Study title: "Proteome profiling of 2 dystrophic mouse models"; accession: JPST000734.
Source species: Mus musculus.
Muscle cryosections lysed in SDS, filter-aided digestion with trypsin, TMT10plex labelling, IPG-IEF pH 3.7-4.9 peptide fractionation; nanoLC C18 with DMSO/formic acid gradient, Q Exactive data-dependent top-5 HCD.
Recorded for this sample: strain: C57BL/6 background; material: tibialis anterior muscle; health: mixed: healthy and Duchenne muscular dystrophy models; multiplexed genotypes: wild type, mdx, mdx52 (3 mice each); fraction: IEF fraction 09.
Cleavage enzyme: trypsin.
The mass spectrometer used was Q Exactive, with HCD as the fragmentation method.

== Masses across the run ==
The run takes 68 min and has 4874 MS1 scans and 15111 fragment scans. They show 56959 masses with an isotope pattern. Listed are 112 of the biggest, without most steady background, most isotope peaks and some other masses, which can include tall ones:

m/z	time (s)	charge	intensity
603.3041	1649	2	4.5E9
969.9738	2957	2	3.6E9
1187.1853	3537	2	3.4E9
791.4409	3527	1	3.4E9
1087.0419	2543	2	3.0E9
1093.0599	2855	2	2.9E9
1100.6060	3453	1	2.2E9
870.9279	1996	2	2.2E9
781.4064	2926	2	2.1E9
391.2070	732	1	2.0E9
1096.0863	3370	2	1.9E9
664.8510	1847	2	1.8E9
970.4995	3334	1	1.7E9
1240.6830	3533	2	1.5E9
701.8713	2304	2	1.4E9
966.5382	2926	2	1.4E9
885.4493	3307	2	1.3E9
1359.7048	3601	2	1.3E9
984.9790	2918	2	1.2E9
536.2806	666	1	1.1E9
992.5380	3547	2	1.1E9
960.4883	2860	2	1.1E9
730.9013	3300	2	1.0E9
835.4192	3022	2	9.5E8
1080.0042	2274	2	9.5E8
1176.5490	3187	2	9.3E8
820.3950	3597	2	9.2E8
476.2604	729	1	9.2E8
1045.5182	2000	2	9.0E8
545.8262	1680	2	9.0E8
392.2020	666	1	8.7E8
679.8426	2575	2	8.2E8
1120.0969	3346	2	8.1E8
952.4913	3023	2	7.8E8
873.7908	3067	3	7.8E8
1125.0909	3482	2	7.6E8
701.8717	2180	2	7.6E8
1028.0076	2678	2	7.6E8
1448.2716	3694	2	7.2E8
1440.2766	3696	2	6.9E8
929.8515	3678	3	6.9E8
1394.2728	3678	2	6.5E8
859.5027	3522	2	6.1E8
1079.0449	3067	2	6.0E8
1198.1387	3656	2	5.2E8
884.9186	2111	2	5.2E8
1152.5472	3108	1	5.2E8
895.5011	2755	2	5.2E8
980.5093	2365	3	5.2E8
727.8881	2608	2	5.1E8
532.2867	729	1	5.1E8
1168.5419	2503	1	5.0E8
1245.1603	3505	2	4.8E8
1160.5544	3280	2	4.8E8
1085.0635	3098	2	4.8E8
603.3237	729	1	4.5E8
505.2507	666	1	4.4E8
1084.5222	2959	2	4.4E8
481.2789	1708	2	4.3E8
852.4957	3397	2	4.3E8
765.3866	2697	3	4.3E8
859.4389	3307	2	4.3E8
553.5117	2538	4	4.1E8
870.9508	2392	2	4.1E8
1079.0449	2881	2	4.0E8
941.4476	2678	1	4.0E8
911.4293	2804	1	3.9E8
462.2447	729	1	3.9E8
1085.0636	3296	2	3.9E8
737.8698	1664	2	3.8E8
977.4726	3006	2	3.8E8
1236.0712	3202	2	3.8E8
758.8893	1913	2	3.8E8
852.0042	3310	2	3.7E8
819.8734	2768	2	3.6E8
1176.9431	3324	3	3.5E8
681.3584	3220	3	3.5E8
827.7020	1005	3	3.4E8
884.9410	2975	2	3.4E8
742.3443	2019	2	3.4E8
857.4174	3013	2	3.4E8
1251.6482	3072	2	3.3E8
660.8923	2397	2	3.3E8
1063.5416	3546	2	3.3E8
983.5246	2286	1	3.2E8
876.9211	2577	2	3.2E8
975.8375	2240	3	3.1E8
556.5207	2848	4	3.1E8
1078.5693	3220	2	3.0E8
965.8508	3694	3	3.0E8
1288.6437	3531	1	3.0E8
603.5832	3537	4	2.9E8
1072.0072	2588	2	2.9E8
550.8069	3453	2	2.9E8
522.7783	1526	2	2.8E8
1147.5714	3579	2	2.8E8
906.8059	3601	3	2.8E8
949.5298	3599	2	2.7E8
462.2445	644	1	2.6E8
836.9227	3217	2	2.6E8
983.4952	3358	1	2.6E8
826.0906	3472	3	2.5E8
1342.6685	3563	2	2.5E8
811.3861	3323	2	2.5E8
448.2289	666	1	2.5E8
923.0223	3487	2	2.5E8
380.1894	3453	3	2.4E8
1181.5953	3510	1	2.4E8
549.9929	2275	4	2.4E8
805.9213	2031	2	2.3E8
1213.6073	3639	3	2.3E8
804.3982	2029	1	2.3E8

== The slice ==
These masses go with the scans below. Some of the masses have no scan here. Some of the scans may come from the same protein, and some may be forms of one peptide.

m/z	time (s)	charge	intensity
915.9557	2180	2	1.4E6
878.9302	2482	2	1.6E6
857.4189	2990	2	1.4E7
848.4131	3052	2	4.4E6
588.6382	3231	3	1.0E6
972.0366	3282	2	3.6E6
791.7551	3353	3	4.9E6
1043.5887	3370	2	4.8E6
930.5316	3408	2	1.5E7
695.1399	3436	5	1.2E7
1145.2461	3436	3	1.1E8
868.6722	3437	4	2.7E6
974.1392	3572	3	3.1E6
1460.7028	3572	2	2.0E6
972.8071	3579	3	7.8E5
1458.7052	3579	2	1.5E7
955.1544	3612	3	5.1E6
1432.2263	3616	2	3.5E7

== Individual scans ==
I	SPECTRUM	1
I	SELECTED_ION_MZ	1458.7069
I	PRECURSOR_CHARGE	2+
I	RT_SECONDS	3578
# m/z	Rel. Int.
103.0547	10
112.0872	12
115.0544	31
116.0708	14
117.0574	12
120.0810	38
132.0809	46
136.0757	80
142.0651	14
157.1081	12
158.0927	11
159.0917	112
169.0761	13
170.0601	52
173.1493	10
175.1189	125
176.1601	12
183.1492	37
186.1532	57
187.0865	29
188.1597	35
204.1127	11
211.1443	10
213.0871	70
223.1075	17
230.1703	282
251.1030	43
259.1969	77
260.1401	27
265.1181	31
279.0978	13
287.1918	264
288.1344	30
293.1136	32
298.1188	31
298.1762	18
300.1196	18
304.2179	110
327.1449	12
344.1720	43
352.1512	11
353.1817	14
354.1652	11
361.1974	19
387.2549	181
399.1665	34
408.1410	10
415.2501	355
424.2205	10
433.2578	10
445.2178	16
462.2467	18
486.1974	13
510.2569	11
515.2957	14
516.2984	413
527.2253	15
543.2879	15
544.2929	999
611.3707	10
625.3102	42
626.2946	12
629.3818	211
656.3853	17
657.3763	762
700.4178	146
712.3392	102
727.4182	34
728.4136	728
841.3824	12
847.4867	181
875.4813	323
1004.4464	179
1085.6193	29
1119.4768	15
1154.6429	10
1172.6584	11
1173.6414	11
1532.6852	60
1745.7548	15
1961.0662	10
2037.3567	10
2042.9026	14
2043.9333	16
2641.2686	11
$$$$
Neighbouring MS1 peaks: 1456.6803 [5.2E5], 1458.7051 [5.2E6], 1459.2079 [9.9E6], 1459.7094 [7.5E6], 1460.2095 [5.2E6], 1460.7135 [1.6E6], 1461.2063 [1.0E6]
Best hit: [+229.1629]-GQELAFPLSPDWQVDYESYTWR
Confidence: 99%
Other contenders: n/a
Source protein: Elongation factor 1-gamma (Eef1g, Q9D8N0)
Fragment ions:
| m/z | ion |
|---|---|
| 175.1189 | y1 +R |
| 361.1974 | y2 +W |
| 462.2467 | y3 +T |
| 625.3102 | y4 +Y |
| 712.3392 | y5 +S |
| 841.3824 | y6 +E |
| 1004.4464 | y7 +Y |
| 1119.4768 | y8 +D |
| 1532.6852 | y11 +WQV |
| 287.1918 | b1 +[+229.1629]-G |
| 415.2501 | b2 +Q |
| 544.2929 | b3 +E |
| 657.3763 | b4 +L |
| 728.4136 | b5 +A |
| 875.4813 | b6 +F |
| 1085.6193 | b8 +PL |
| 1172.6584 | b9 +S |
| 157.1081 | y1-H2O |
| 158.0927 | y1-NH3 |
| 344.1720 | y2-NH3 |
| 445.2178 | y3-NH3 |
| 1154.6429 | b9-H2O |
| 259.1969 | a1 |
| 387.2549 | a2 |
| 516.2984 | a3 |
| 629.3818 | a4 |
| 700.4178 | a5 |
| 847.4867 | a6 |
| 183.1492 | int PL-CO |
| 211.1443 | int PL |
| 213.0871 | int PD |
| 223.1075 | int SY-CO |
| 251.1030 | int SY |
| 260.1401 | int TW-CO |
| 265.1181 | int YT |
| 279.0978 | int DY |
| 288.1344 | int TW |
| 293.1136 | int YE |
| 298.1762 | int PLS |
| 300.1196 | int SPD |
| 352.1512 | int SYT |
| 399.1665 | int PDW |
| 408.1410 | int DYE |
| 486.1974 | int SPDW |
| 510.2569 | int PLSPD |
| 527.2253 | int PDWQ |
| 626.2946 | int PDWQV |
| 112.0872 | Imm-R-NH3 |
| 120.0810 | Imm-F |
| 136.0757 | Imm-Y |
| 159.0917 | Imm-W |
| 230.1703 | cleaved tag |

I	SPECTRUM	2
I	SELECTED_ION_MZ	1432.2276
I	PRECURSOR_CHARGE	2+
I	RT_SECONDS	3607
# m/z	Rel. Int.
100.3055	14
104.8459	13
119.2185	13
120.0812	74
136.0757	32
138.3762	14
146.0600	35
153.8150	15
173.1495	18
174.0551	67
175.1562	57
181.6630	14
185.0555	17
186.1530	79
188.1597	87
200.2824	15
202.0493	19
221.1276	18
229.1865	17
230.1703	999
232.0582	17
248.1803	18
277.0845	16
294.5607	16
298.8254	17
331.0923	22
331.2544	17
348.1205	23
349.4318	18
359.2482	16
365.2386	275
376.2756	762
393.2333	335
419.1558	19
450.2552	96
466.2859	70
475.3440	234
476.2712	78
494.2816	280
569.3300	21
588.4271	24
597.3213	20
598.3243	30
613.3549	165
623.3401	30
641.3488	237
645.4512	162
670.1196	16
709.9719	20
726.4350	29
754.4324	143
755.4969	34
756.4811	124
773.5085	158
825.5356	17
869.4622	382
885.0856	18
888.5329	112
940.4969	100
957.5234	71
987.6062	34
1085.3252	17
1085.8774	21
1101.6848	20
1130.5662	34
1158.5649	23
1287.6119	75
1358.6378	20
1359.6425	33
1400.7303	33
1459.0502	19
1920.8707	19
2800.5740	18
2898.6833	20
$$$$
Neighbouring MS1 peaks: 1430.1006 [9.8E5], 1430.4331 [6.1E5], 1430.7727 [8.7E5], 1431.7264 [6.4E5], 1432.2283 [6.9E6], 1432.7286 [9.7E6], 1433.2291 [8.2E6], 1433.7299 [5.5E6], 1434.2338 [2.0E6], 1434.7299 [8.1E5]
Best hit: [+229.1629]-YTFLDAW[+31.9898]EAM[+15.9949]EELVDQGLVK[+229.1629]
Confidence: 90%
Other contenders: n/a
Source protein: aldose reductase (Akr1b10, Q8BIV6)
Fragment ions:
| m/z | ion |
|---|---|
| 376.2756 | y1 +K[+229.1629] |
| 475.3440 | y2 +V |
| 588.4271 | y3 +L |
| 645.4512 | y4 +G |
| 773.5085 | y5 +Q |
| 888.5329 | y6 +D |
| 987.6062 | y7 +V |
| 393.2333 | b1 +[+229.1629]-Y |
| 494.2816 | b2 +T |
| 641.3488 | b3 +F |
| 754.4324 | b4 +L |
| 869.4622 | b5 +D |
| 940.4969 | b6 +A |
| 1158.5649 | b7 +W[+31.9898] |
| 1287.6119 | b8 +E |
| 1358.6378 | b9 +A |
| 359.2482 | y1-NH3 |
| 756.4811 | y5-NH3 |
| 476.2712 | b2-H2O |
| 623.3401 | b3-H2O |
| 365.2386 | a1 |
| 466.2859 | a2 |
| 613.3549 | a3 |
| 726.4350 | a4 |
| 1130.5662 | a7 |
| 277.0845 | int M[+15.9949]E |
| 348.1205 | int W[+31.9898]E |
| 419.1558 | int AW[+31.9898]E |
| 120.0812 | Imm-F |
| 136.0757 | Imm-Y |
| 230.1703 | cleaved tag |

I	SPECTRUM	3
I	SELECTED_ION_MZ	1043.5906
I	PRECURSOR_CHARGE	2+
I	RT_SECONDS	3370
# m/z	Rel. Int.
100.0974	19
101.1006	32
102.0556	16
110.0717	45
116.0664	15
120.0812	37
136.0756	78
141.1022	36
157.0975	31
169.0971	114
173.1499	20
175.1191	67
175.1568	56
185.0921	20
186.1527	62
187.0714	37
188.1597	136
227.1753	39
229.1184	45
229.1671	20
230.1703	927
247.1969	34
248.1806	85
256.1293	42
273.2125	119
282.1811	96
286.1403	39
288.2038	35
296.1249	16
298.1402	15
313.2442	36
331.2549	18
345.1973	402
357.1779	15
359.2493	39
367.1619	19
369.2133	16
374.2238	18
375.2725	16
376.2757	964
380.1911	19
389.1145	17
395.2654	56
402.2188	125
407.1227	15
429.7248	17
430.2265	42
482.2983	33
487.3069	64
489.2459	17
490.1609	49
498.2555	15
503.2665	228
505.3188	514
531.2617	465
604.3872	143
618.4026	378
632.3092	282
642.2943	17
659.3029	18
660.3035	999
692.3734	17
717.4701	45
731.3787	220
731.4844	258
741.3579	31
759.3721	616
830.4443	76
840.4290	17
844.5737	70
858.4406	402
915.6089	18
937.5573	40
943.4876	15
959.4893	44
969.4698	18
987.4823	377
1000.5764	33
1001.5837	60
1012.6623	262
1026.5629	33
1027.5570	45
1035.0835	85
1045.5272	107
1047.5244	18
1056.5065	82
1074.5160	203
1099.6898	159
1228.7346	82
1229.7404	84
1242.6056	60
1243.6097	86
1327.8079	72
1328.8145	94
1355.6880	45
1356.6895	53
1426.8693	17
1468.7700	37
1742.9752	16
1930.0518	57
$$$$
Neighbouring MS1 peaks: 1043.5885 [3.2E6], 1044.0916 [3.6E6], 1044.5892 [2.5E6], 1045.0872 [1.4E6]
Best hit: [+229.1629]-DGEEVVESPALLLEK[+229.1629]
Confidence: 99%
Other contenders: n/a
Source protein: Obscurin-like protein 1 (Obsl1, D3YYU8)
Fragment ions:
| m/z | ion |
|---|---|
| 376.2757 | y1 +K[+229.1629] |
| 505.3188 | y2 +E |
| 618.4026 | y3 +L |
| 731.4844 | y4 +L |
| 844.5737 | y5 +L |
| 915.6089 | y6 +A |
| 1012.6623 | y7 +P |
| 1099.6898 | y8 +S |
| 1228.7346 | y9 +E |
| 1327.8079 | y10 +V |
| 1426.8693 | y11 +V |
| 345.1973 | b1 +[+229.1629]-D |
| 402.2188 | b2 +G |
| 531.2617 | b3 +E |
| 660.3035 | b4 +E |
| 759.3721 | b5 +V |
| 858.4406 | b6 +V |
| 987.4823 | b7 +E |
| 1074.5160 | b8 +S |
| 1242.6056 | b10 +PA |
| 1355.6880 | b11 +L |
| 1468.7700 | b12 +L |
| 359.2493 | y1-NH3 |
| 487.3069 | y2-H2O |
| 642.2943 | b4-H2O |
| 741.3579 | b5-H2O |
| 840.4290 | b6-H2O |
| 969.4698 | b7-H2O |
| 1056.5065 | b8-H2O |
| 374.2238 | a2 |
| 503.2665 | a3 |
| 632.3092 | a4 |
| 731.3787 | a5 |
| 830.4443 | a6 |
| 959.4893 | a7 |
| 1035.0835 | p-NH3(2+) |
| 141.1022 | int PA-CO |
| 157.0975 | int SP-CO |
| 169.0971 | int PA |
| 185.0921 | int SP |
| 187.0714 | int GE |
| 227.1753 | int LL |
| 229.1184 | int EV |
| 256.1293 | int SPA |
| 282.1811 | int PAL |
| 369.2133 | int SPAL |
| 395.2654 | int PALL |
| 102.0556 | Imm-E |
| 230.1703 | cleaved tag |
| 1229.7404 | y9 13C |
| 1243.6097 | b10 13C |
| 1328.8145 | y10 13C |
| 1356.6895 | b11 13C |

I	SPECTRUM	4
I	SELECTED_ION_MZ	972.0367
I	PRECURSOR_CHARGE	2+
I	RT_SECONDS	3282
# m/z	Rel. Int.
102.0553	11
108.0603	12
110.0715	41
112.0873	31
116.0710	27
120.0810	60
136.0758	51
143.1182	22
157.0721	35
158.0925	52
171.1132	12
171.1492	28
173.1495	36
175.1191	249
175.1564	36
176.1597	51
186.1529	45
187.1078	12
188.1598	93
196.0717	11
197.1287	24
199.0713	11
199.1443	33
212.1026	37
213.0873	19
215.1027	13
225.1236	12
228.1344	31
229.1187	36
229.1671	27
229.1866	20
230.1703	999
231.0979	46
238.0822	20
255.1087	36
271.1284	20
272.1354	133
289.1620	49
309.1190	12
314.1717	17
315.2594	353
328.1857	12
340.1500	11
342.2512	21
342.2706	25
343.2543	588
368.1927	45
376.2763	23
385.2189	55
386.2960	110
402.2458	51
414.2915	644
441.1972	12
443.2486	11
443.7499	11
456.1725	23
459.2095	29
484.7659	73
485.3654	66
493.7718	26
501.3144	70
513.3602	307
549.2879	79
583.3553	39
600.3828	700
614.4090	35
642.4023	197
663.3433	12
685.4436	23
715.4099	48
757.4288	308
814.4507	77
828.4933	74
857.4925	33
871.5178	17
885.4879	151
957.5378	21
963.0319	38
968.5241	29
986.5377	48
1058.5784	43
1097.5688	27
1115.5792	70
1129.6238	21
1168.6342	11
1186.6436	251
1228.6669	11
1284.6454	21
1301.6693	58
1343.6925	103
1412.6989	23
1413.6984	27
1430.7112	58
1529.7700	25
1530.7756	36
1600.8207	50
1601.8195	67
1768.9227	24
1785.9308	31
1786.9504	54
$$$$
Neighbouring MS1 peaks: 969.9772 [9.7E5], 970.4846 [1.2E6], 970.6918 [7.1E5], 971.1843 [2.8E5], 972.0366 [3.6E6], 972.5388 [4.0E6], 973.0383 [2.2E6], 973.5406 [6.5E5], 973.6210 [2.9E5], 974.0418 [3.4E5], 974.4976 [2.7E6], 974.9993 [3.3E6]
Best hit: [+229.1629]-LAVEDGATEIDVVINR
Confidence: 99%
Other contenders: n/a
Source protein: Deoxyribose-phosphate aldolase (Dera, Q91YP3)
Fragment ions:
| m/z | ion |
|---|---|
| 175.1191 | y1 +R |
| 289.1620 | y2 +N |
| 402.2458 | y3 +I |
| 501.3144 | y4 +V |
| 600.3828 | y5 +V |
| 715.4099 | y6 +D |
| 828.4933 | y7 +I |
| 957.5378 | y8 +E |
| 1058.5784 | y9 +T |
| 1129.6238 | y10 +A |
| 1186.6436 | y11 +G |
| 1301.6693 | y12 +D |
| 1430.7112 | y13 +E |
| 1529.7700 | y14 +V |
| 1600.8207 | y15 +A |
| 343.2543 | b1 +[+229.1629]-L |
| 414.2915 | b2 +A |
| 513.3602 | b3 +V |
| 642.4023 | b4 +E |
| 757.4288 | b5 +D |
| 814.4507 | b6 +G |
| 885.4879 | b7 +A |
| 986.5377 | b8 +T |
| 1115.5792 | b9 +E |
| 1228.6669 | b10 +I |
| 1343.6925 | b11 +D |
| 158.0925 | y1-NH3 |
| 272.1354 | y2-NH3 |
| 385.2189 | y3-NH3 |
| 583.3553 | y5-NH3 |
| 1168.6342 | y11-H2O |
| 1284.6454 | y12-NH3 |
| 1412.6989 | y13-H2O |
| 1413.6984 | y13-NH3 |
| 968.5241 | b8-H2O |
| 1097.5688 | b9-H2O |
| 315.2594 | a1 |
| 386.2960 | a2 |
| 485.3654 | a3 |
| 614.4090 | a4 |
| 857.4925 | a7 |
| 963.0319 | p-H2O(2+) |
| 143.1182 | int AV-CO |
| 171.1132 | int AV |
| 171.1492 | int VV-CO |
| 187.1078 | int DV-CO |
| 199.1443 | int VV |
| 213.0873 | int TE-H2O |
| 215.1027 | int DV |
| 228.1344 | int IN |
| 229.1187 | int VE |
| 231.0979 | int TE |
| 314.1717 | int DVV |
| 328.1857 | int IDV |
| 459.2095 | int TEID |
| 102.0553 | Imm-E |
| 112.0873 | Imm-R-NH3 |
| 230.1703 | cleaved tag |
| 1530.7756 | y14 13C |
| 1601.8195 | y15 13C |

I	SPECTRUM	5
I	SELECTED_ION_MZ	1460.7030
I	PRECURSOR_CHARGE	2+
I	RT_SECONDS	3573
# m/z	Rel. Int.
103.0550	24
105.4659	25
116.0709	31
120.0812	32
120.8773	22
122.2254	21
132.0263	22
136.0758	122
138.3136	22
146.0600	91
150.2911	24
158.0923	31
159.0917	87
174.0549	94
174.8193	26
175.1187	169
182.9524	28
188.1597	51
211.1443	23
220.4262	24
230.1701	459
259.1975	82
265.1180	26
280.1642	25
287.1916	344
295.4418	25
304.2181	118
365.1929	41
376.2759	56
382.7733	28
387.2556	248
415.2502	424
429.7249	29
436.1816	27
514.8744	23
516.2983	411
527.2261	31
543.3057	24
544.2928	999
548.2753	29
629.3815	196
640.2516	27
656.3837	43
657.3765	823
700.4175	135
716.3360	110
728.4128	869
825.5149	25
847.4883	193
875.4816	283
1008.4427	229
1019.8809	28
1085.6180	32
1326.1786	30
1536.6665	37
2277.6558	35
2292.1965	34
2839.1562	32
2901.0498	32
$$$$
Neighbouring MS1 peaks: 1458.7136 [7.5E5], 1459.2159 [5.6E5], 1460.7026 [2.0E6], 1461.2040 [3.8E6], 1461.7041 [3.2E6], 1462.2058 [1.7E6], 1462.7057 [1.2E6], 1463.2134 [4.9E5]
Against scan 1, the neutral mass is about 3.99 Da heavier. Shared peaks include scan 1's b1, b2, b3, b4, b5, b6, b8 and y1. Shifted by that mass: that scan's y2 to 365.1929, y5 to 716.3360, y7 to 1008.4427, y11 to 1536.6665.
Best hit: [+229.1629]-GQELAFPLSPDWQVDYESYTW[+3.9949]R
Confidence: 90%
Other contenders: n/a
Source protein: Elongation factor 1-gamma (Eef1g, Q9D8N0)
Fragment ions:
| m/z | ion |
|---|---|
| 175.1187 | y1 +R |
| 365.1929 | y2 +W[+3.9949] |
| 716.3360 | y5 +SYT |
| 1008.4427 | y7 +YE |
| 1536.6665 | y11 |
| 287.1916 | b1 +[+229.1629]-G |
| 415.2502 | b2 +Q |
| 544.2928 | b3 +E |
| 657.3765 | b4 +L |
| 728.4128 | b5 +A |
| 875.4816 | b6 +F |
| 1085.6180 | b8 +PL |
| 158.0923 | y1-NH3 |
| 259.1975 | a1 |
| 387.2556 | a2 |
| 516.2983 | a3 |
| 629.3815 | a4 |
| 700.4175 | a5 |
| 847.4883 | a6 |
| 211.1443 | int PL |
| 265.1180 | int YT |
| 527.2261 | int PDWQ |
| 120.0812 | Imm-F |
| 136.0758 | Imm-Y |
| 159.0917 | Imm-W |
| 230.1701 | cleaved tag |

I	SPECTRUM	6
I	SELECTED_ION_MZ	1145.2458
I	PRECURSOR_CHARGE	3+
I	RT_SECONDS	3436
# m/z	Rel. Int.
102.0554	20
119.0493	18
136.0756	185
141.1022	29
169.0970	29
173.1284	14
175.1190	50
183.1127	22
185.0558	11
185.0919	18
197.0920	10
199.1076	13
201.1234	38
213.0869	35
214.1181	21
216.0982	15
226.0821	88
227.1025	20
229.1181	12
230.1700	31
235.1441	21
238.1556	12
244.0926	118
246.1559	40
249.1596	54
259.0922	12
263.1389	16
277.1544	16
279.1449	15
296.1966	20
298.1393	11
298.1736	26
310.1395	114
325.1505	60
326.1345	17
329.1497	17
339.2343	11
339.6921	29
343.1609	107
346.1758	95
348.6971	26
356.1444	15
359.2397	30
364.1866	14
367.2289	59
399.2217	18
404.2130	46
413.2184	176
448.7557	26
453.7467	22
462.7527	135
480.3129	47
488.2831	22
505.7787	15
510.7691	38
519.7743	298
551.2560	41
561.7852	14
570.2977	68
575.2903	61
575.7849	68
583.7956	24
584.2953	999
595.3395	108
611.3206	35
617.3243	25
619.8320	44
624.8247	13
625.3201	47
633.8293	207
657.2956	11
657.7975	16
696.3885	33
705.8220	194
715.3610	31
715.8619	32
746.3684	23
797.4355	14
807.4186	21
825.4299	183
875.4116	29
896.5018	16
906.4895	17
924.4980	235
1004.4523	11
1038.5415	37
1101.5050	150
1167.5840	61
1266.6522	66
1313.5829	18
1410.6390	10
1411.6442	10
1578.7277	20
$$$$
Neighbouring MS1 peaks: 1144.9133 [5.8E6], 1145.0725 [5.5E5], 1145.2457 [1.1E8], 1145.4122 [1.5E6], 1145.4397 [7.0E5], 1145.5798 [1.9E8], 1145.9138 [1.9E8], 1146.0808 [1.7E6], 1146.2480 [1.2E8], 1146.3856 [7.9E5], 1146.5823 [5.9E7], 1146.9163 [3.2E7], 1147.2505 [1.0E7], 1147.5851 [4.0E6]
Best hit: [+229.1629]-HLDTEVNEVYISLLPAPPDPEEEEEIAR
Confidence: 99%
Other contenders: n/a
Source protein: Heat shock protein beta-2 (Hspb2, Q99PR8)
Fragment ions:
| m/z | ion |
|---|---|
| 175.1190 | y1 +R |
| 246.1559 | y2 +A |
| 359.2397 | y3 +I |
| 488.2831 | y4 +E |
| 617.3243 | y5 +E |
| 746.3684 | y6 +E |
| 875.4116 | y7 +E |
| 1004.4523 | y8 +E |
| 1101.5050 | y9 +P |
| 551.2560 | y9(2+) |
| 1313.5829 | y11 +PD |
| 657.2956 | y11(2+) |
| 1410.6390 | y12 +P |
| 705.8220 | y12(2+) |
| 1578.7277 | y14 +PA |
| 367.2289 | b1 +[+229.1629]-H |
| 480.3129 | b2 +L |
| 595.3395 | b3 +D |
| 298.1736 | b3(2+) |
| 696.3885 | b4 +T |
| 348.6971 | b4(2+) |
| 825.4299 | b5 +E |
| 413.2184 | b5(2+) |
| 924.4980 | b6 +V |
| 462.7527 | b6(2+) |
| 1038.5415 | b7 +N |
| 519.7743 | b7(2+) |
| 1167.5840 | b8 +E |
| 584.2953 | b8(2+) |
| 1266.6522 | b9 +V |
| 633.8293 | b9(2+) |
| 715.3610 | b10(2+) +Y |
| 339.6921 | b4-H2O(2+) |
| 807.4186 | b5-H2O |
| 404.2130 | b5-H2O(2+) |
| 906.4895 | b6-H2O |
| 453.7467 | b6-H2O(2+) |
| 510.7691 | b7-H2O(2+) |
| 575.2903 | b8-H2O(2+) |
| 575.7849 | b8-NH3(2+) |
| 624.8247 | b9-H2O(2+) |
| 625.3201 | b9-NH3(2+) |
| 339.2343 | a1 |
| 797.4355 | a5 |
| 896.5018 | a6 |
| 141.1022 | int PA-CO |
| 169.0970 | int PA |
| 173.1284 | int IS-CO |
| 183.1127 | int IS-H2O |
| 185.0919 | int PD-CO |
| 199.1076 | int PE-CO |
| 201.1234 | int IS |
| 213.0869 | int PD |
| 214.1181 | int VN |
| 216.0982 | int NE-CO |
| 226.0821 | int NE-H2O |
| 227.1025 | int PE |
| 229.1181 | int LD |
| 235.1441 | int VY-CO |
| 244.0926 | int NE |
| 249.1596 | int YI-CO |
| 259.0922 | int EE |
| 263.1389 | int VY |
| 277.1544 | int YI |
| 310.1395 | int PPD |
| 325.1505 | int EVN-H2O |
| 343.1609 | int EVN |
| 346.1758 | int YIS-H2O |
| 356.1444 | int PEE |
| 364.1866 | int YIS |
| 102.0554 | Imm-E |
| 136.0756 | Imm-Y |
| 230.1700 | cleaved tag |
| 657.7975 | y11(2+) 13C |
| 715.8619 | b10(2+) 13C |
| 1411.6442 | y12 13C |

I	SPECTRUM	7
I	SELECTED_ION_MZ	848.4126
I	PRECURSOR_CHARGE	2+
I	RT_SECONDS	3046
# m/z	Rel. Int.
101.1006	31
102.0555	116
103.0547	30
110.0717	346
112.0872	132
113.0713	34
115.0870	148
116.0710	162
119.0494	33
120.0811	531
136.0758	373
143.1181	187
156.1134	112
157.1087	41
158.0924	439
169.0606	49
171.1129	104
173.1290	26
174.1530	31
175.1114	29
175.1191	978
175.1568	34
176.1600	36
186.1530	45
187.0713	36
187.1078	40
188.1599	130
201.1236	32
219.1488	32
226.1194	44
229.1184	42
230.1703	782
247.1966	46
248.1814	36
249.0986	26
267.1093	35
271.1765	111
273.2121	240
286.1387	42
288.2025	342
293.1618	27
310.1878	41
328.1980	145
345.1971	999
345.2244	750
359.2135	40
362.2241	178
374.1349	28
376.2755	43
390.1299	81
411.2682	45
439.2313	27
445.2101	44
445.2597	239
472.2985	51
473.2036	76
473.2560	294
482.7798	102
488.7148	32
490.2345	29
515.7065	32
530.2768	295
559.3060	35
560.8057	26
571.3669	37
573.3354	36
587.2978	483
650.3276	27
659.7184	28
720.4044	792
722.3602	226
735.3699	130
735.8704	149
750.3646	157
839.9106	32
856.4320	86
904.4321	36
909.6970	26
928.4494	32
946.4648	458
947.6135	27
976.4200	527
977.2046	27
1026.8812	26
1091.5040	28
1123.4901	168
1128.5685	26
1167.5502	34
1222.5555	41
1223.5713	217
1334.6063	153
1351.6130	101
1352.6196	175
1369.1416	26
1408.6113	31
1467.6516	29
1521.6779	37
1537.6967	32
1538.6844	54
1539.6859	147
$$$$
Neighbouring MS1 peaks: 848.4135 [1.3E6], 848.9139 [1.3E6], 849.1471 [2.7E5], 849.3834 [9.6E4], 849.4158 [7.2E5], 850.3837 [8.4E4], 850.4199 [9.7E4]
Best hit: [+229.1629]-DQGGYED[-18.0106]FVEGLR
Confidence: 80%
Other contenders: [+229.1629]-DQGGYE[-18.0106]DFVEGLR (10%)
Source protein: Myosin light chain 1/3, skeletal muscle isoform (Myl1, P05977)
Fragment ions (top candidate):
| m/z | ion |
|---|---|
| 175.1191 | y1 +R |
| 288.2025 | y2 +L |
| 345.2244 | y3 +G |
| 573.3354 | y5 +VE |
| 720.4044 | y6 +F |
| 946.4648 | y8 +ED[-18.0106] |
| 1223.5713 | y11 +GGY |
| 345.1971 | b1 +[+229.1629]-D |
| 473.2560 | b2 +Q |
| 530.2768 | b3 +G |
| 587.2978 | b4 +G |
| 750.3646 | b5 +Y |
| 976.4200 | b7 +ED[-18.0106] |
| 1123.4901 | b8 +F |
| 1222.5555 | b9 +V |
| 1408.6113 | b11 +EG |
| 157.1087 | y1-H2O |
| 158.0924 | y1-NH3 |
| 271.1765 | y2-NH3 |
| 328.1980 | y3-NH3 |
| 928.4494 | y8-H2O |
| 1334.6063 | y12-NH3 |
| 445.2597 | a2 |
| 559.3060 | a4 |
| 143.1181 | int GL-CO |
| 169.0606 | int EG-H2O |
| 171.1129 | int GL |
| 187.0713 | int EG |
| 201.1236 | int VE-CO |
| 229.1184 | int VE |
| 286.1387 | int VEG |
| 374.1349 | int ED[-18.0106]F |
| 390.1299 | int YED[-18.0106] |
| 473.2036 | int ED[-18.0106]FV |
| 102.0555 | Imm-E |
| 112.0872 | Imm-R-NH3 |
| 120.0811 | Imm-F |
| 136.0758 | Imm-Y |
| 230.1703 | cleaved tag |

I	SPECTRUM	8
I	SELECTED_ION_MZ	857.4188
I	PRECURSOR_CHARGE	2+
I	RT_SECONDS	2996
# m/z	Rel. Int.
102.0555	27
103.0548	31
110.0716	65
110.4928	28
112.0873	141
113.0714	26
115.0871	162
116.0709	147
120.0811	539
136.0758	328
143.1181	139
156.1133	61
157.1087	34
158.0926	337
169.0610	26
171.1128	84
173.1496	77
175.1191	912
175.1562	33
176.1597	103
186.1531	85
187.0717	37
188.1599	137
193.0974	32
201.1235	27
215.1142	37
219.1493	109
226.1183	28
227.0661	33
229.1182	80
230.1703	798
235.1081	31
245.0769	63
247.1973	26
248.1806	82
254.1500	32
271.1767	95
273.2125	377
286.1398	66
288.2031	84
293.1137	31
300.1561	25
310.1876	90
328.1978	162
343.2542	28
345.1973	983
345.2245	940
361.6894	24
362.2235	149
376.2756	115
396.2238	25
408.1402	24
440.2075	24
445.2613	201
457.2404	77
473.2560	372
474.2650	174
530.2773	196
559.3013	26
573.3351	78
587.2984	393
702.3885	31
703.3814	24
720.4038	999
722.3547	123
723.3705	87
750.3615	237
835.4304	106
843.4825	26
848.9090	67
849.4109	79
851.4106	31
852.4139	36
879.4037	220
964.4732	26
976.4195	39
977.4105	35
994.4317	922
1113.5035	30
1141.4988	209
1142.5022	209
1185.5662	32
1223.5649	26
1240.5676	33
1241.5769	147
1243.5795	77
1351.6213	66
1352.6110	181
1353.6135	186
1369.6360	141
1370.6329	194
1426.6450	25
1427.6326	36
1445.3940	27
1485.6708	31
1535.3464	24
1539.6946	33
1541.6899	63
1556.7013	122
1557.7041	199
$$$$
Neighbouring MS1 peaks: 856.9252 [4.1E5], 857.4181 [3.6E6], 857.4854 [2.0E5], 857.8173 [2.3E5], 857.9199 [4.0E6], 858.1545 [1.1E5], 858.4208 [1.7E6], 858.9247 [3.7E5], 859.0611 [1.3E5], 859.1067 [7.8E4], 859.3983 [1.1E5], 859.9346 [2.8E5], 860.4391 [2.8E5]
Best hit: [+229.1629]-DQGGYEDFVEGLR
Confidence: 99%
Other contenders: n/a
Source protein: Myosin light chain 1/3, skeletal muscle isoform (Myl1, P05977)
Fragment ions:
| m/z | ion |
|---|---|
| 175.1191 | y1 +R |
| 288.2031 | y2 +L |
| 345.2245 | y3 +G |
| 474.2650 | y4 +E |
| 573.3351 | y5 +V |
| 720.4038 | y6 +F |
| 835.4304 | y7 +D |
| 964.4732 | y8 +E |
| 1241.5769 | y11 +GGY |
| 345.1973 | b1 +[+229.1629]-D |
| 473.2560 | b2 +Q |
| 530.2773 | b3 +G |
| 587.2984 | b4 +G |
| 750.3615 | b5 +Y |
| 879.4037 | b6 +E |
| 994.4317 | b7 +D |
| 1141.4988 | b8 +F |
| 1240.5676 | b9 +V |
| 157.1087 | y1-H2O |
| 158.0926 | y1-NH3 |
| 271.1767 | y2-NH3 |
| 328.1978 | y3-NH3 |
| 457.2404 | y4-NH3 |
| 702.3885 | y6-H2O |
| 703.3814 | y6-NH3 |
| 976.4195 | b7-H2O |
| 977.4105 | b7-NH3 |
| 445.2613 | a2 |
| 559.3013 | a4 |
| 851.4106 | a6 |
| 1113.5035 | a8 |
| 848.9090 | p-NH3(2+) |
| 143.1181 | int GL-CO |
| 169.0610 | int EG-H2O |
| 171.1128 | int GL |
| 187.0717 | int EG |
| 201.1235 | int VE-CO |
| 227.0661 | int ED-H2O |
| 229.1182 | int VE |
| 245.0769 | int ED |
| 286.1398 | int VEG |
| 293.1137 | int YE |
| 300.1561 | int EGL |
| 408.1402 | int YED |
| 102.0555 | Imm-E |
| 112.0873 | Imm-R-NH3 |
| 120.0811 | Imm-F |
| 136.0758 | Imm-Y |
| 230.1703 | cleaved tag |
| 849.4109 | p-NH3(2+) 13C |
| 1142.5022 | b8 13C |

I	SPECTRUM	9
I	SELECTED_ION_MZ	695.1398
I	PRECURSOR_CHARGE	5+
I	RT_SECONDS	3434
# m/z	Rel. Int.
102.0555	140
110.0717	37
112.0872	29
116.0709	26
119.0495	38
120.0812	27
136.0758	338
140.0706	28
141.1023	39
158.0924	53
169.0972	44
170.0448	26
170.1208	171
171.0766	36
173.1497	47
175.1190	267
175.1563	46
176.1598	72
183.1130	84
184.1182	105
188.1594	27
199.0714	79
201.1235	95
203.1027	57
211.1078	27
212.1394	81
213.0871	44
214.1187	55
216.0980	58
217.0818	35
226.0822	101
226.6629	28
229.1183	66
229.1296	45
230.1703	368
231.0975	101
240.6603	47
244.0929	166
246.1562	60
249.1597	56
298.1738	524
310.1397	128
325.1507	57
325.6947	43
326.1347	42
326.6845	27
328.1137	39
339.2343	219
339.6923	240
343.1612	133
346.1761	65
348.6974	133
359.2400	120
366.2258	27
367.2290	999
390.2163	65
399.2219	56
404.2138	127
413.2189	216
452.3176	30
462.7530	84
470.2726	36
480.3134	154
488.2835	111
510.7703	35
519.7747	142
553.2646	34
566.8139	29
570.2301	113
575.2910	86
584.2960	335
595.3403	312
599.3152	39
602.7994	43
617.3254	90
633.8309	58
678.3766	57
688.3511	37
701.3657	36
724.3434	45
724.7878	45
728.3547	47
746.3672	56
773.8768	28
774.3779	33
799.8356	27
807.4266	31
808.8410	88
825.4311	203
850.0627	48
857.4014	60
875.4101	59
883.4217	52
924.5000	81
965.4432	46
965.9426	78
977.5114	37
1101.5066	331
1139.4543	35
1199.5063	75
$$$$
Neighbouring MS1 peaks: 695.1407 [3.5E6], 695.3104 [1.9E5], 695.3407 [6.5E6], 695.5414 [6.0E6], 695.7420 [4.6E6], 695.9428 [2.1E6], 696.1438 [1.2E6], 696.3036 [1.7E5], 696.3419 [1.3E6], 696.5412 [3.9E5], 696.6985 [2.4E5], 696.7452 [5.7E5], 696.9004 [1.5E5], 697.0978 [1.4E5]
Against scan 6, this peptide measures about 37.95 Da heavier. Shared peaks include that scan's b9(2+), y1, y2, y3, y4, y5, y6 and y7. Moved by the same mass, divided by the ion's charge: scan 6's y9 to 1139.4543, y9(2+) to 570.2301.
Best hit: [+229.1629]-HLDTEVNEVYISLLPAPPDPEEEEEIAR + a calcium ion in place of two protons (+37.947 Da) (site open)
Confidence: 90%
Other contenders: n/a
Source protein: Heat shock protein beta-2 (Hspb2, Q99PR8)
Fragment ions:
| m/z | ion |
|---|---|
| 175.1190 | y1 +R |
| 246.1562 | y2 +A |
| 359.2400 | y3 +I |
| 488.2835 | y4 +E |
| 617.3254 | y5 +E |
| 746.3672 | y6 +E |
| 875.4101 | y7 +E |
| 1139.4543 | y9 +PE[+37.9469] |
| 570.2301 | y9(2+) |
| 808.8410 | y14(2+) |
| 965.4432 | y17(2+) +SLL |
| 367.2290 | b1 +[+229.1629]-H |
| 184.1182 | b1(2+) |
| 480.3134 | b2 +L |
| 240.6603 | b2(2+) |
| 595.3403 | b3 +D |
| 298.1738 | b3(2+) |
| 348.6974 | b4(2+) +T |
| 825.4311 | b5 +E |
| 413.2189 | b5(2+) |
| 924.5000 | b6 +V |
| 462.7530 | b6(2+) |
| 519.7747 | b7(2+) +N |
| 584.2960 | b8(2+) +E |
| 633.8309 | b9(2+) +V |
| 158.0924 | y1-NH3 |
| 229.1296 | y2-NH3 |
| 470.2726 | y4-H2O |
| 599.3152 | y5-H2O |
| 728.3547 | y6-H2O |
| 857.4014 | y7-H2O |
| 799.8356 | y14-H2O(2+) |
| 678.3766 | b4-H2O |
| 339.6923 | b4-H2O(2+) |
| 807.4266 | b5-H2O |
| 404.2138 | b5-H2O(2+) |
| 510.7703 | b7-H2O(2+) |
| 575.2910 | b8-H2O(2+) |
| 339.2343 | a1 |
| 452.3176 | a2 |
| 141.1023 | int PA-CO |
| 169.0972 | int PA |
| 183.1130 | int IS-H2O |
| 199.0714 | int DT-H2O |
| 201.1235 | int IS |
| 203.1027 | int TE-CO |
| 213.0871 | int PD |
| 214.1187 | int VN |
| 216.0980 | int NE-CO |
| 217.0818 | int DT |
| 226.0822 | int NE-H2O |
| 229.1183 | int LD |
| 231.0975 | int TE |
| 244.0929 | int NE |
| 310.1397 | int PPD |
| 325.1507 | int EVN-H2O |
| 343.1612 | int EVN |
| 102.0555 | Imm-E |
| 110.0717 | Imm-H |
| 112.0872 | Imm-R-NH3 |
| 136.0758 | Imm-Y |
| 230.1703 | cleaved tag |
| 965.9426 | y17(2+) 13C |

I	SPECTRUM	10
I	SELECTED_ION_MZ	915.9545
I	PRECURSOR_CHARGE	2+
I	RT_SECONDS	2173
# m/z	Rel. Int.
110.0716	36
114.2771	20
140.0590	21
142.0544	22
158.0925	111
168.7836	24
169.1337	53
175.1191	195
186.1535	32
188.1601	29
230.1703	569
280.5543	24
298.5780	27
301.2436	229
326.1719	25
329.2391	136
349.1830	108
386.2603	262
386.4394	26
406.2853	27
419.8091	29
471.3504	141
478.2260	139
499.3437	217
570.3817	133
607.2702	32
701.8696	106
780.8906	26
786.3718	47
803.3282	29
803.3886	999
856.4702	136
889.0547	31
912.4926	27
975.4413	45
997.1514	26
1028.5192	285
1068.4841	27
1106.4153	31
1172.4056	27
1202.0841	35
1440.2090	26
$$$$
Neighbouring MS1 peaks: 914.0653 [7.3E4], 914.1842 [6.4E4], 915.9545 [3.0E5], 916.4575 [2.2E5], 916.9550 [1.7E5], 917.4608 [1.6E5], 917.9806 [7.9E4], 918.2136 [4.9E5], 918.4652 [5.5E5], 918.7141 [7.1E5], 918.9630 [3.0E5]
Best hit: [+229.1629]-VGLAGNDGDPVEESSR
Confidence: 99%
Other contenders: n/a
Source protein: Cell growth regulator with RING finger domain protein 1 (Cgrrf1, Q8BMJ7)
Fragment ions:
| m/z | ion |
|---|---|
| 175.1191 | y1 +R |
| 349.1830 | y3 +SS |
| 478.2260 | y4 +E |
| 607.2702 | y5 +E |
| 803.3886 | y7 +PV |
| 975.4413 | y9 +GD |
| 329.2391 | b1 +[+229.1629]-V |
| 386.2603 | b2 +G |
| 499.3437 | b3 +L |
| 570.3817 | b4 +A |
| 856.4702 | b7 +GND |
| 1028.5192 | b9 +GD |
| 158.0925 | y1-NH3 |
| 301.2436 | a1 |
| 471.3504 | a3 |
| 326.1719 | int PVE |
| 230.1703 | cleaved tag |

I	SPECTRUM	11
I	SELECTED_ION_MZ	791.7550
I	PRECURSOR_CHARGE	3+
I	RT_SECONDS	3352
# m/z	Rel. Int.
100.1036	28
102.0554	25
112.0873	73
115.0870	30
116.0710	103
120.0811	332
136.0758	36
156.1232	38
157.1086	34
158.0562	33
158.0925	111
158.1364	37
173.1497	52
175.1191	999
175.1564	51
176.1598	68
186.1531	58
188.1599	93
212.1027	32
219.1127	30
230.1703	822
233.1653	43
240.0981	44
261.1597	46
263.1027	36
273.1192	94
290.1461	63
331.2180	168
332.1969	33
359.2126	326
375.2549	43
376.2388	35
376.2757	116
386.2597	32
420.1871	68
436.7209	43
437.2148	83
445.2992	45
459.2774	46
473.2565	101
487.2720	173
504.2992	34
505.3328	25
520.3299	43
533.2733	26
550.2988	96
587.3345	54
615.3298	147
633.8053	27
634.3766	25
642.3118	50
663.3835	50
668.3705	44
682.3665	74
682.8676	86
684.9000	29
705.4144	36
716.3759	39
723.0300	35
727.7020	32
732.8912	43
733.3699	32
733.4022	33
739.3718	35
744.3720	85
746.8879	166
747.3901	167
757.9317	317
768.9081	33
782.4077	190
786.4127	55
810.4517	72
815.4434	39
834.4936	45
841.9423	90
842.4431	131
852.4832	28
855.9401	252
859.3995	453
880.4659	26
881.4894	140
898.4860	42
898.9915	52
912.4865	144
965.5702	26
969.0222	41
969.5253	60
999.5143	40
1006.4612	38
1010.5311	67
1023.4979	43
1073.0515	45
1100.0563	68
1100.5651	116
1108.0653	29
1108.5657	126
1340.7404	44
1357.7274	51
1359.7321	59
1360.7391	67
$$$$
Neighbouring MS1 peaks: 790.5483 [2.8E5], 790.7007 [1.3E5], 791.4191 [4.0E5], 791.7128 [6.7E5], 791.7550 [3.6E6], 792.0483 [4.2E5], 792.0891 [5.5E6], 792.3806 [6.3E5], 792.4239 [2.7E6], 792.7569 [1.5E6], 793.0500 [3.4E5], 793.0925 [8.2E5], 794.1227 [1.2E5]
Best hit: [+229.1629]-EQQEDFK[+229.1629]EAFLLFDR
Confidence: 99%
Other contenders: n/a
Source protein: Myosin light chain 1/3, skeletal muscle isoform (Myl1, P05977)
Fragment ions:
| m/z | ion |
|---|---|
| 175.1191 | y1 +R |
| 290.1461 | y2 +D |
| 437.2148 | y3 +F |
| 219.1127 | y3(2+) |
| 550.2988 | y4 +L |
| 663.3835 | y5 +L |
| 332.1969 | y5(2+) |
| 810.4517 | y6 +F |
| 881.4894 | y7 +A |
| 1010.5311 | y8 +E |
| 757.9317 | y10(2+) +FK[+229.1629] |
| 815.4434 | y11(2+) +D |
| 359.2126 | b1 +[+229.1629]-E |
| 487.2720 | b2 +Q |
| 615.3298 | b3 +Q |
| 744.3720 | b4 +E |
| 859.3995 | b5 +D |
| 1006.4612 | b6 +F |
| 682.3665 | b7(2+) +K[+229.1629] |
| 746.8879 | b8(2+) +E |
| 782.4077 | b9(2+) +A |
| 855.9401 | b10(2+) +F |
| 912.4865 | b11(2+) +L |
| 969.0222 | b12(2+) +L |
| 157.1086 | y1-H2O |
| 158.0925 | y1-NH3 |
| 273.1192 | y2-NH3 |
| 420.1871 | y3-NH3 |
| 533.2733 | y4-NH3 |
| 999.5143 | y14-NH3(2+) |
| 331.2180 | a1 |
| 459.2774 | a2 |
| 587.3345 | a3 |
| 716.3759 | a4 |
| 233.1653 | int FL-CO |
| 261.1597 | int FL |
| 263.1027 | int DF |
| 505.3328 | int FK[+229.1629] |
| 634.3766 | int FK[+229.1629]E |
| 705.4144 | int FK[+229.1629]EA |
| 102.0554 | Imm-E |
| 112.0873 | Imm-R-NH3 |
| 120.0811 | Imm-F |
| 230.1703 | cleaved tag |
| 682.8676 | b7(2+) 13C |
| 747.3901 | b8(2+) 13C |
| 969.5253 | b12(2+) 13C |

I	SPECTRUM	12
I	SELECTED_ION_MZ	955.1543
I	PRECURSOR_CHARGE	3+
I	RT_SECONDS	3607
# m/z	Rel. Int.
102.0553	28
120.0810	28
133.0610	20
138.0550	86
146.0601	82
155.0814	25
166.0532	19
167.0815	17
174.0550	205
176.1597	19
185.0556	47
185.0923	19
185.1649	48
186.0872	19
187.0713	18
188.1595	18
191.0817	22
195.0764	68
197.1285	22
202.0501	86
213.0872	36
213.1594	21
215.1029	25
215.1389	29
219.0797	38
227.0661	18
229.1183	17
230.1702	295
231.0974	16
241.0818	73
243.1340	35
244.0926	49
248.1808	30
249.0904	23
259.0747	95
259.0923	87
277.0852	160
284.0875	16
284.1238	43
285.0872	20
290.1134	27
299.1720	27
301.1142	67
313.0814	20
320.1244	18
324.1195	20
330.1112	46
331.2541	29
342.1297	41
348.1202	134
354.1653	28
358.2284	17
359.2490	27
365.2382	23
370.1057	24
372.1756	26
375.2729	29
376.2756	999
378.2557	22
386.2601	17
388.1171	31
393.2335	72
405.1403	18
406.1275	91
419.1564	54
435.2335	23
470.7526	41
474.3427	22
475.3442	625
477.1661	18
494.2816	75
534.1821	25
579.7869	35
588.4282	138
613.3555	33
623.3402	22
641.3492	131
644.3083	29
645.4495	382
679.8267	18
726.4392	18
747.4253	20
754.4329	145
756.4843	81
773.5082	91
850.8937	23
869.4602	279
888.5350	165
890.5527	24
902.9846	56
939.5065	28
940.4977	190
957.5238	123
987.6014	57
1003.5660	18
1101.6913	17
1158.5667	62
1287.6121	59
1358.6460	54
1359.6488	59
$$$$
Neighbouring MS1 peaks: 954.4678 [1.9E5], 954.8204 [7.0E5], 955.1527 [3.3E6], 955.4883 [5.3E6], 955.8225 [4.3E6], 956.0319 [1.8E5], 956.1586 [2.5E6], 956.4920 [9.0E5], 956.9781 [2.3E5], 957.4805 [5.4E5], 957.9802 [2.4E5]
Same neutral mass as scan 2, in a different charge state and at about the same time. Shared peaks include scan 2's b9, y1, y2, y3, y4, y5, y6 and y7.
Best hit: [+229.1629]-YTFLDAW[+31.9898]EAM[+15.9949]EELVDQGLVK[+229.1629]
Confidence: 90%
Other contenders: n/a
Source protein: aldose reductase (Akr1b10, Q8BIV6)
Fragment ions:
| m/z | ion |
|---|---|
| 376.2756 | y1 +K[+229.1629] |
| 475.3442 | y2 +V |
| 588.4282 | y3 +L |
| 645.4495 | y4 +G |
| 773.5082 | y5 +Q |
| 888.5350 | y6 +D |
| 987.6014 | y7 +V |
| 393.2335 | b1 +[+229.1629]-Y |
| 494.2816 | b2 +T |
| 641.3492 | b3 +F |
| 754.4329 | b4 +L |
| 869.4602 | b5 +D |
| 940.4977 | b6 +A |
| 1158.5667 | b7 +W[+31.9898] |
| 1287.6121 | b8 +E |
| 1358.6460 | b9 +A |
| 359.2490 | y1-NH3 |
| 756.4843 | y5-NH3 |
| 623.3402 | b3-H2O |
| 365.2382 | a1 |
| 613.3555 | a3 |
| 726.4392 | a4 |
| 185.1649 | int LV-CO |
| 186.0872 | int QG |
| 187.0713 | int DA |
| 213.1594 | int LV |
| 215.1029 | int VD |
| 215.1389 | int EL-CO |
| 219.0797 | int AM[+15.9949] |
| 229.1183 | int LD |
| 231.0974 | int EE-CO |
| 241.0818 | int EE-H2O |
| 243.1340 | int EL |
| 244.0926 | int DQ |
| 249.0904 | int M[+15.9949]E-CO |
| 259.0747 | int M[+15.9949]E-H2O |
| 259.0923 | int EE |
| 277.0852 | int M[+15.9949]E |
| 290.1134 | int AW[+31.9898] |
| 299.1720 | int QGL |
| 301.1142 | int DQG |
| 320.1244 | int W[+31.9898]E-CO |
| 330.1112 | int W[+31.9898]E-H2O |
| 348.1202 | int W[+31.9898]E |
| 354.1653 | int EEL-H2O |
| 372.1756 | int EEL |
| 388.1171 | int M[+15.9949]EE-H2O |
| 405.1403 | int DAW[+31.9898] |
| 406.1275 | int M[+15.9949]EE |
| 419.1564 | int AW[+31.9898]E |
| 477.1661 | int EAM[+15.9949]E |
| 534.1821 | int DAW[+31.9898]E |
| 102.0553 | Imm-E |
| 120.0810 | Imm-F |
| 230.1702 | cleaved tag |
| 1359.6488 | b9 13C |

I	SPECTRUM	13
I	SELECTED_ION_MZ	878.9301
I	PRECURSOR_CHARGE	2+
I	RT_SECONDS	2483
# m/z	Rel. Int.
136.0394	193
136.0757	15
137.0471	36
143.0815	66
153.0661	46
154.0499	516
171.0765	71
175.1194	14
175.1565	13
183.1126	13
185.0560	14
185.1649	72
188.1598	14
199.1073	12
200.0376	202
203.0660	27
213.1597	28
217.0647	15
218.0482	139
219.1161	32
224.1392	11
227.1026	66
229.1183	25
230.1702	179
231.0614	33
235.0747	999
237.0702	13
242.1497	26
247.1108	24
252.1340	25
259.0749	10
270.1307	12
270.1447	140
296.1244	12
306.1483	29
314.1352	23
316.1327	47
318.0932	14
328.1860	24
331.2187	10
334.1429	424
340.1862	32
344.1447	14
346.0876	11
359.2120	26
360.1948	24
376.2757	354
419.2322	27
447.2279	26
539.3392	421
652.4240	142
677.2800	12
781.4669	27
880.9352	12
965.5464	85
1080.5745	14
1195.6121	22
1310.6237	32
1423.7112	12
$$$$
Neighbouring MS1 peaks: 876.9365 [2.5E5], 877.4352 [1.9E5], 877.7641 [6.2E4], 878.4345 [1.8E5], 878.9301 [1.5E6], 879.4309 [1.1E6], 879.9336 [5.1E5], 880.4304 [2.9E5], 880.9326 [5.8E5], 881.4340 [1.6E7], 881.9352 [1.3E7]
Best hit: SM[+15.9949]VLDDDSPEIYK[+229.1629]
Confidence: 99%
Other contenders: n/a
Source protein: Nexilin (Nexn, Q7TPW1)
Fragment ions:
| m/z | ion |
|---|---|
| 376.2757 | y1 +K[+229.1629] |
| 539.3392 | y2 +Y |
| 652.4240 | y3 +I |
| 781.4669 | y4 +E |
| 965.5464 | y6 +SP |
| 1080.5745 | y7 +D |
| 1195.6121 | y8 +D |
| 1310.6237 | y9 +D |
| 1423.7112 | y10 +L |
| 235.0747 | b2 +SM[+15.9949] |
| 334.1429 | b3 +V |
| 447.2279 | b4 +L |
| 677.2800 | b6 +DD |
| 171.0765 | b2-CH4SO |
| 217.0647 | b2-H2O |
| 270.1447 | b3-CH4SO |
| 316.1327 | b3-H2O |
| 306.1483 | a3 |
| 419.2322 | a4 |
| 185.0560 | int DS-H2O |
| 185.1649 | int VL-CO |
| 199.1073 | int PE-CO |
| 203.0660 | int DS |
| 213.1597 | int VL |
| 219.1161 | int M[+15.9949]V-CO |
| 227.1026 | int PE |
| 229.1183 | int LD |
| 231.0614 | int DD |
| 247.1108 | int M[+15.9949]V |
| 296.1244 | int SPE-H2O |
| 314.1352 | int SPE |
| 318.0932 | int DDS |
| 328.1860 | int VLD |
| 340.1862 | int PEI |
| 344.1447 | int LDD |
| 346.0876 | int DDD |
| 360.1948 | int M[+15.9949]VL |
| 136.0757 | Imm-Y |
| 230.1702 | cleaved tag |

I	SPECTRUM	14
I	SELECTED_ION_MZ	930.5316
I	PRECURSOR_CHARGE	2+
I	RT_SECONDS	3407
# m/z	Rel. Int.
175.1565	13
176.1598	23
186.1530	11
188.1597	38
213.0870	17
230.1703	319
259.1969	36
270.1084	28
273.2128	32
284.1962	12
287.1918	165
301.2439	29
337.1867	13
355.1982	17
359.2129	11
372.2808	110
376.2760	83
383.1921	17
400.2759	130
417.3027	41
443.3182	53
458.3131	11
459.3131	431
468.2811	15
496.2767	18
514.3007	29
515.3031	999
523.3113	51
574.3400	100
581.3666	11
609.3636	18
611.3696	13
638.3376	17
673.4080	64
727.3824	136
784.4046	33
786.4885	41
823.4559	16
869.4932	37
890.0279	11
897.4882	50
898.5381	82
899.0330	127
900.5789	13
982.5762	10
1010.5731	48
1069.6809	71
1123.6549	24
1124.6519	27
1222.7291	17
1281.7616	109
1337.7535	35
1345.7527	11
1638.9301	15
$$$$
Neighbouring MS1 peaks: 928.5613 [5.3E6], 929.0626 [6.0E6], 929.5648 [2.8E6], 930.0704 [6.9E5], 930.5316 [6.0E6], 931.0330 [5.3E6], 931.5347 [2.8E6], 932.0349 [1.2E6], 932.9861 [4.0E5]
Best hit: [+229.1629]-GLDPDGLLLVDM[+15.9949]K[+229.1629]
Confidence: 99%
Other contenders: n/a
Source protein: Hemicentin-2 (Hmcn2, A2AJ76)
Fragment ions:
| m/z | ion |
|---|---|
| 376.2760 | y1 +K[+229.1629] |
| 523.3113 | y2 +M[+15.9949] |
| 638.3376 | y3 +D |
| 1345.7527 | y10 |
| 287.1918 | b1 +[+229.1629]-G |
| 400.2759 | b2 +L |
| 515.3031 | b3 +D |
| 727.3824 | b5 +PD |
| 784.4046 | b6 +G |
| 897.4882 | b7 +L |
| 1010.5731 | b8 +L |
| 1123.6549 | b9 +L |
| 1222.7291 | b10 +V |
| 1337.7535 | b11 +D |
| 459.3131 | y2-CH4SO |
| 574.3400 | y3-CH4SO |
| 673.4080 | y4-CH4SO |
| 786.4885 | y5-CH4SO |
| 1069.6809 | y8-CH4SO |
| 1281.7616 | y10-CH4SO |
| 259.1969 | a1 |
| 372.2808 | a2 |
| 869.4932 | a7 |
| 982.5762 | a8 |
| 898.5381 | p-CH4SO(2+) |
| 213.0870 | int DP |
| 270.1084 | int PDG |
| 284.1962 | int GLL |
| 383.1921 | int PDGL |
| 496.2767 | int PDGLL |
| 609.3636 | int PDGLLL |
| 230.1703 | cleaved tag |
| 899.0330 | p-CH4SO(2+) 13C |
| 1124.6519 | b9 13C |

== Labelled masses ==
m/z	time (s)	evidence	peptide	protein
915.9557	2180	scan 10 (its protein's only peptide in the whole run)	[+229.1629]-VGLAGNDGDPVEESSR	Cgrrf1 (rests on one peptide)
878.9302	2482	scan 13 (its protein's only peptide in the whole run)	SM[+15.9949]VLDDDSPEIYK[+229.1629]	Nexn (rests on one peptide)
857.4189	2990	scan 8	[+229.1629]-DQGGYEDFVEGLR	Myl1
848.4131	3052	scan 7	[+229.1629]-DQGGYED[-18.0106]FVEGLR (site uncertain)	Myl1
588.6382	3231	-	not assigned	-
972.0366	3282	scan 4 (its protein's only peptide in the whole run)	[+229.1629]-LAVEDGATEIDVVINR	Dera (rests on one peptide)
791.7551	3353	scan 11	[+229.1629]-EQQEDFK[+229.1629]EAFLLFDR	Myl1
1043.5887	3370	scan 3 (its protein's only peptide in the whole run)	[+229.1629]-DGEEVVESPALLLEK[+229.1629]	Obsl1 (rests on one peptide)
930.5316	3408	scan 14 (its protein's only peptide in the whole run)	[+229.1629]-GLDPDGLLLVDM[+15.9949]K[+229.1629]	Hmcn2 (rests on one peptide)
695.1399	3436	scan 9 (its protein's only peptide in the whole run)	[+229.1629]-HLDTEVNEVYISLLPAPPDPEEEEEIAR with a calcium ion in place of two protons (+37.947 Da); the site is not settled	Hspb2 (rests on one peptide)
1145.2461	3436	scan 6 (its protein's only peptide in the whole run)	[+229.1629]-HLDTEVNEVYISLLPAPPDPEEEEEIAR	Hspb2 (rests on one peptide)
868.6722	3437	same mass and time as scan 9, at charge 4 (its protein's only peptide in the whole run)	[+229.1629]-HLDTEVNEVYISLLPAPPDPEEEEEIAR with a calcium ion in place of two protons (+37.947 Da) (unlocalised)	Hspb2 (rests on one peptide)
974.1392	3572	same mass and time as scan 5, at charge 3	[+229.1629]-GQELAFPLSPDWQVDYESYTW[+3.9949]R	Eef1g
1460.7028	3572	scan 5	[+229.1629]-GQELAFPLSPDWQVDYESYTW[+3.9949]R	Eef1g
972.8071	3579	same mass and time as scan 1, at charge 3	[+229.1629]-GQELAFPLSPDWQVDYESYTWR	Eef1g
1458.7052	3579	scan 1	[+229.1629]-GQELAFPLSPDWQVDYESYTWR	Eef1g
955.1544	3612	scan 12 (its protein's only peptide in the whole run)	[+229.1629]-YTFLDAW[+31.9898]EAM[+15.9949]EELVDQGLVK[+229.1629]	Akr1b10 (rests on one peptide)
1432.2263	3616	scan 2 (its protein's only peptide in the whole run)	[+229.1629]-YTFLDAW[+31.9898]EAM[+15.9949]EELVDQGLVK[+229.1629]	Akr1b10 (rests on one peptide)

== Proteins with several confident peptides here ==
- Scans 7, 8 and 11: 2 peptides of Myosin light chain 1/3, skeletal muscle isoform (Myl1, P05977). These scans cover residues 44-58 and 119-131 of its 188 residues.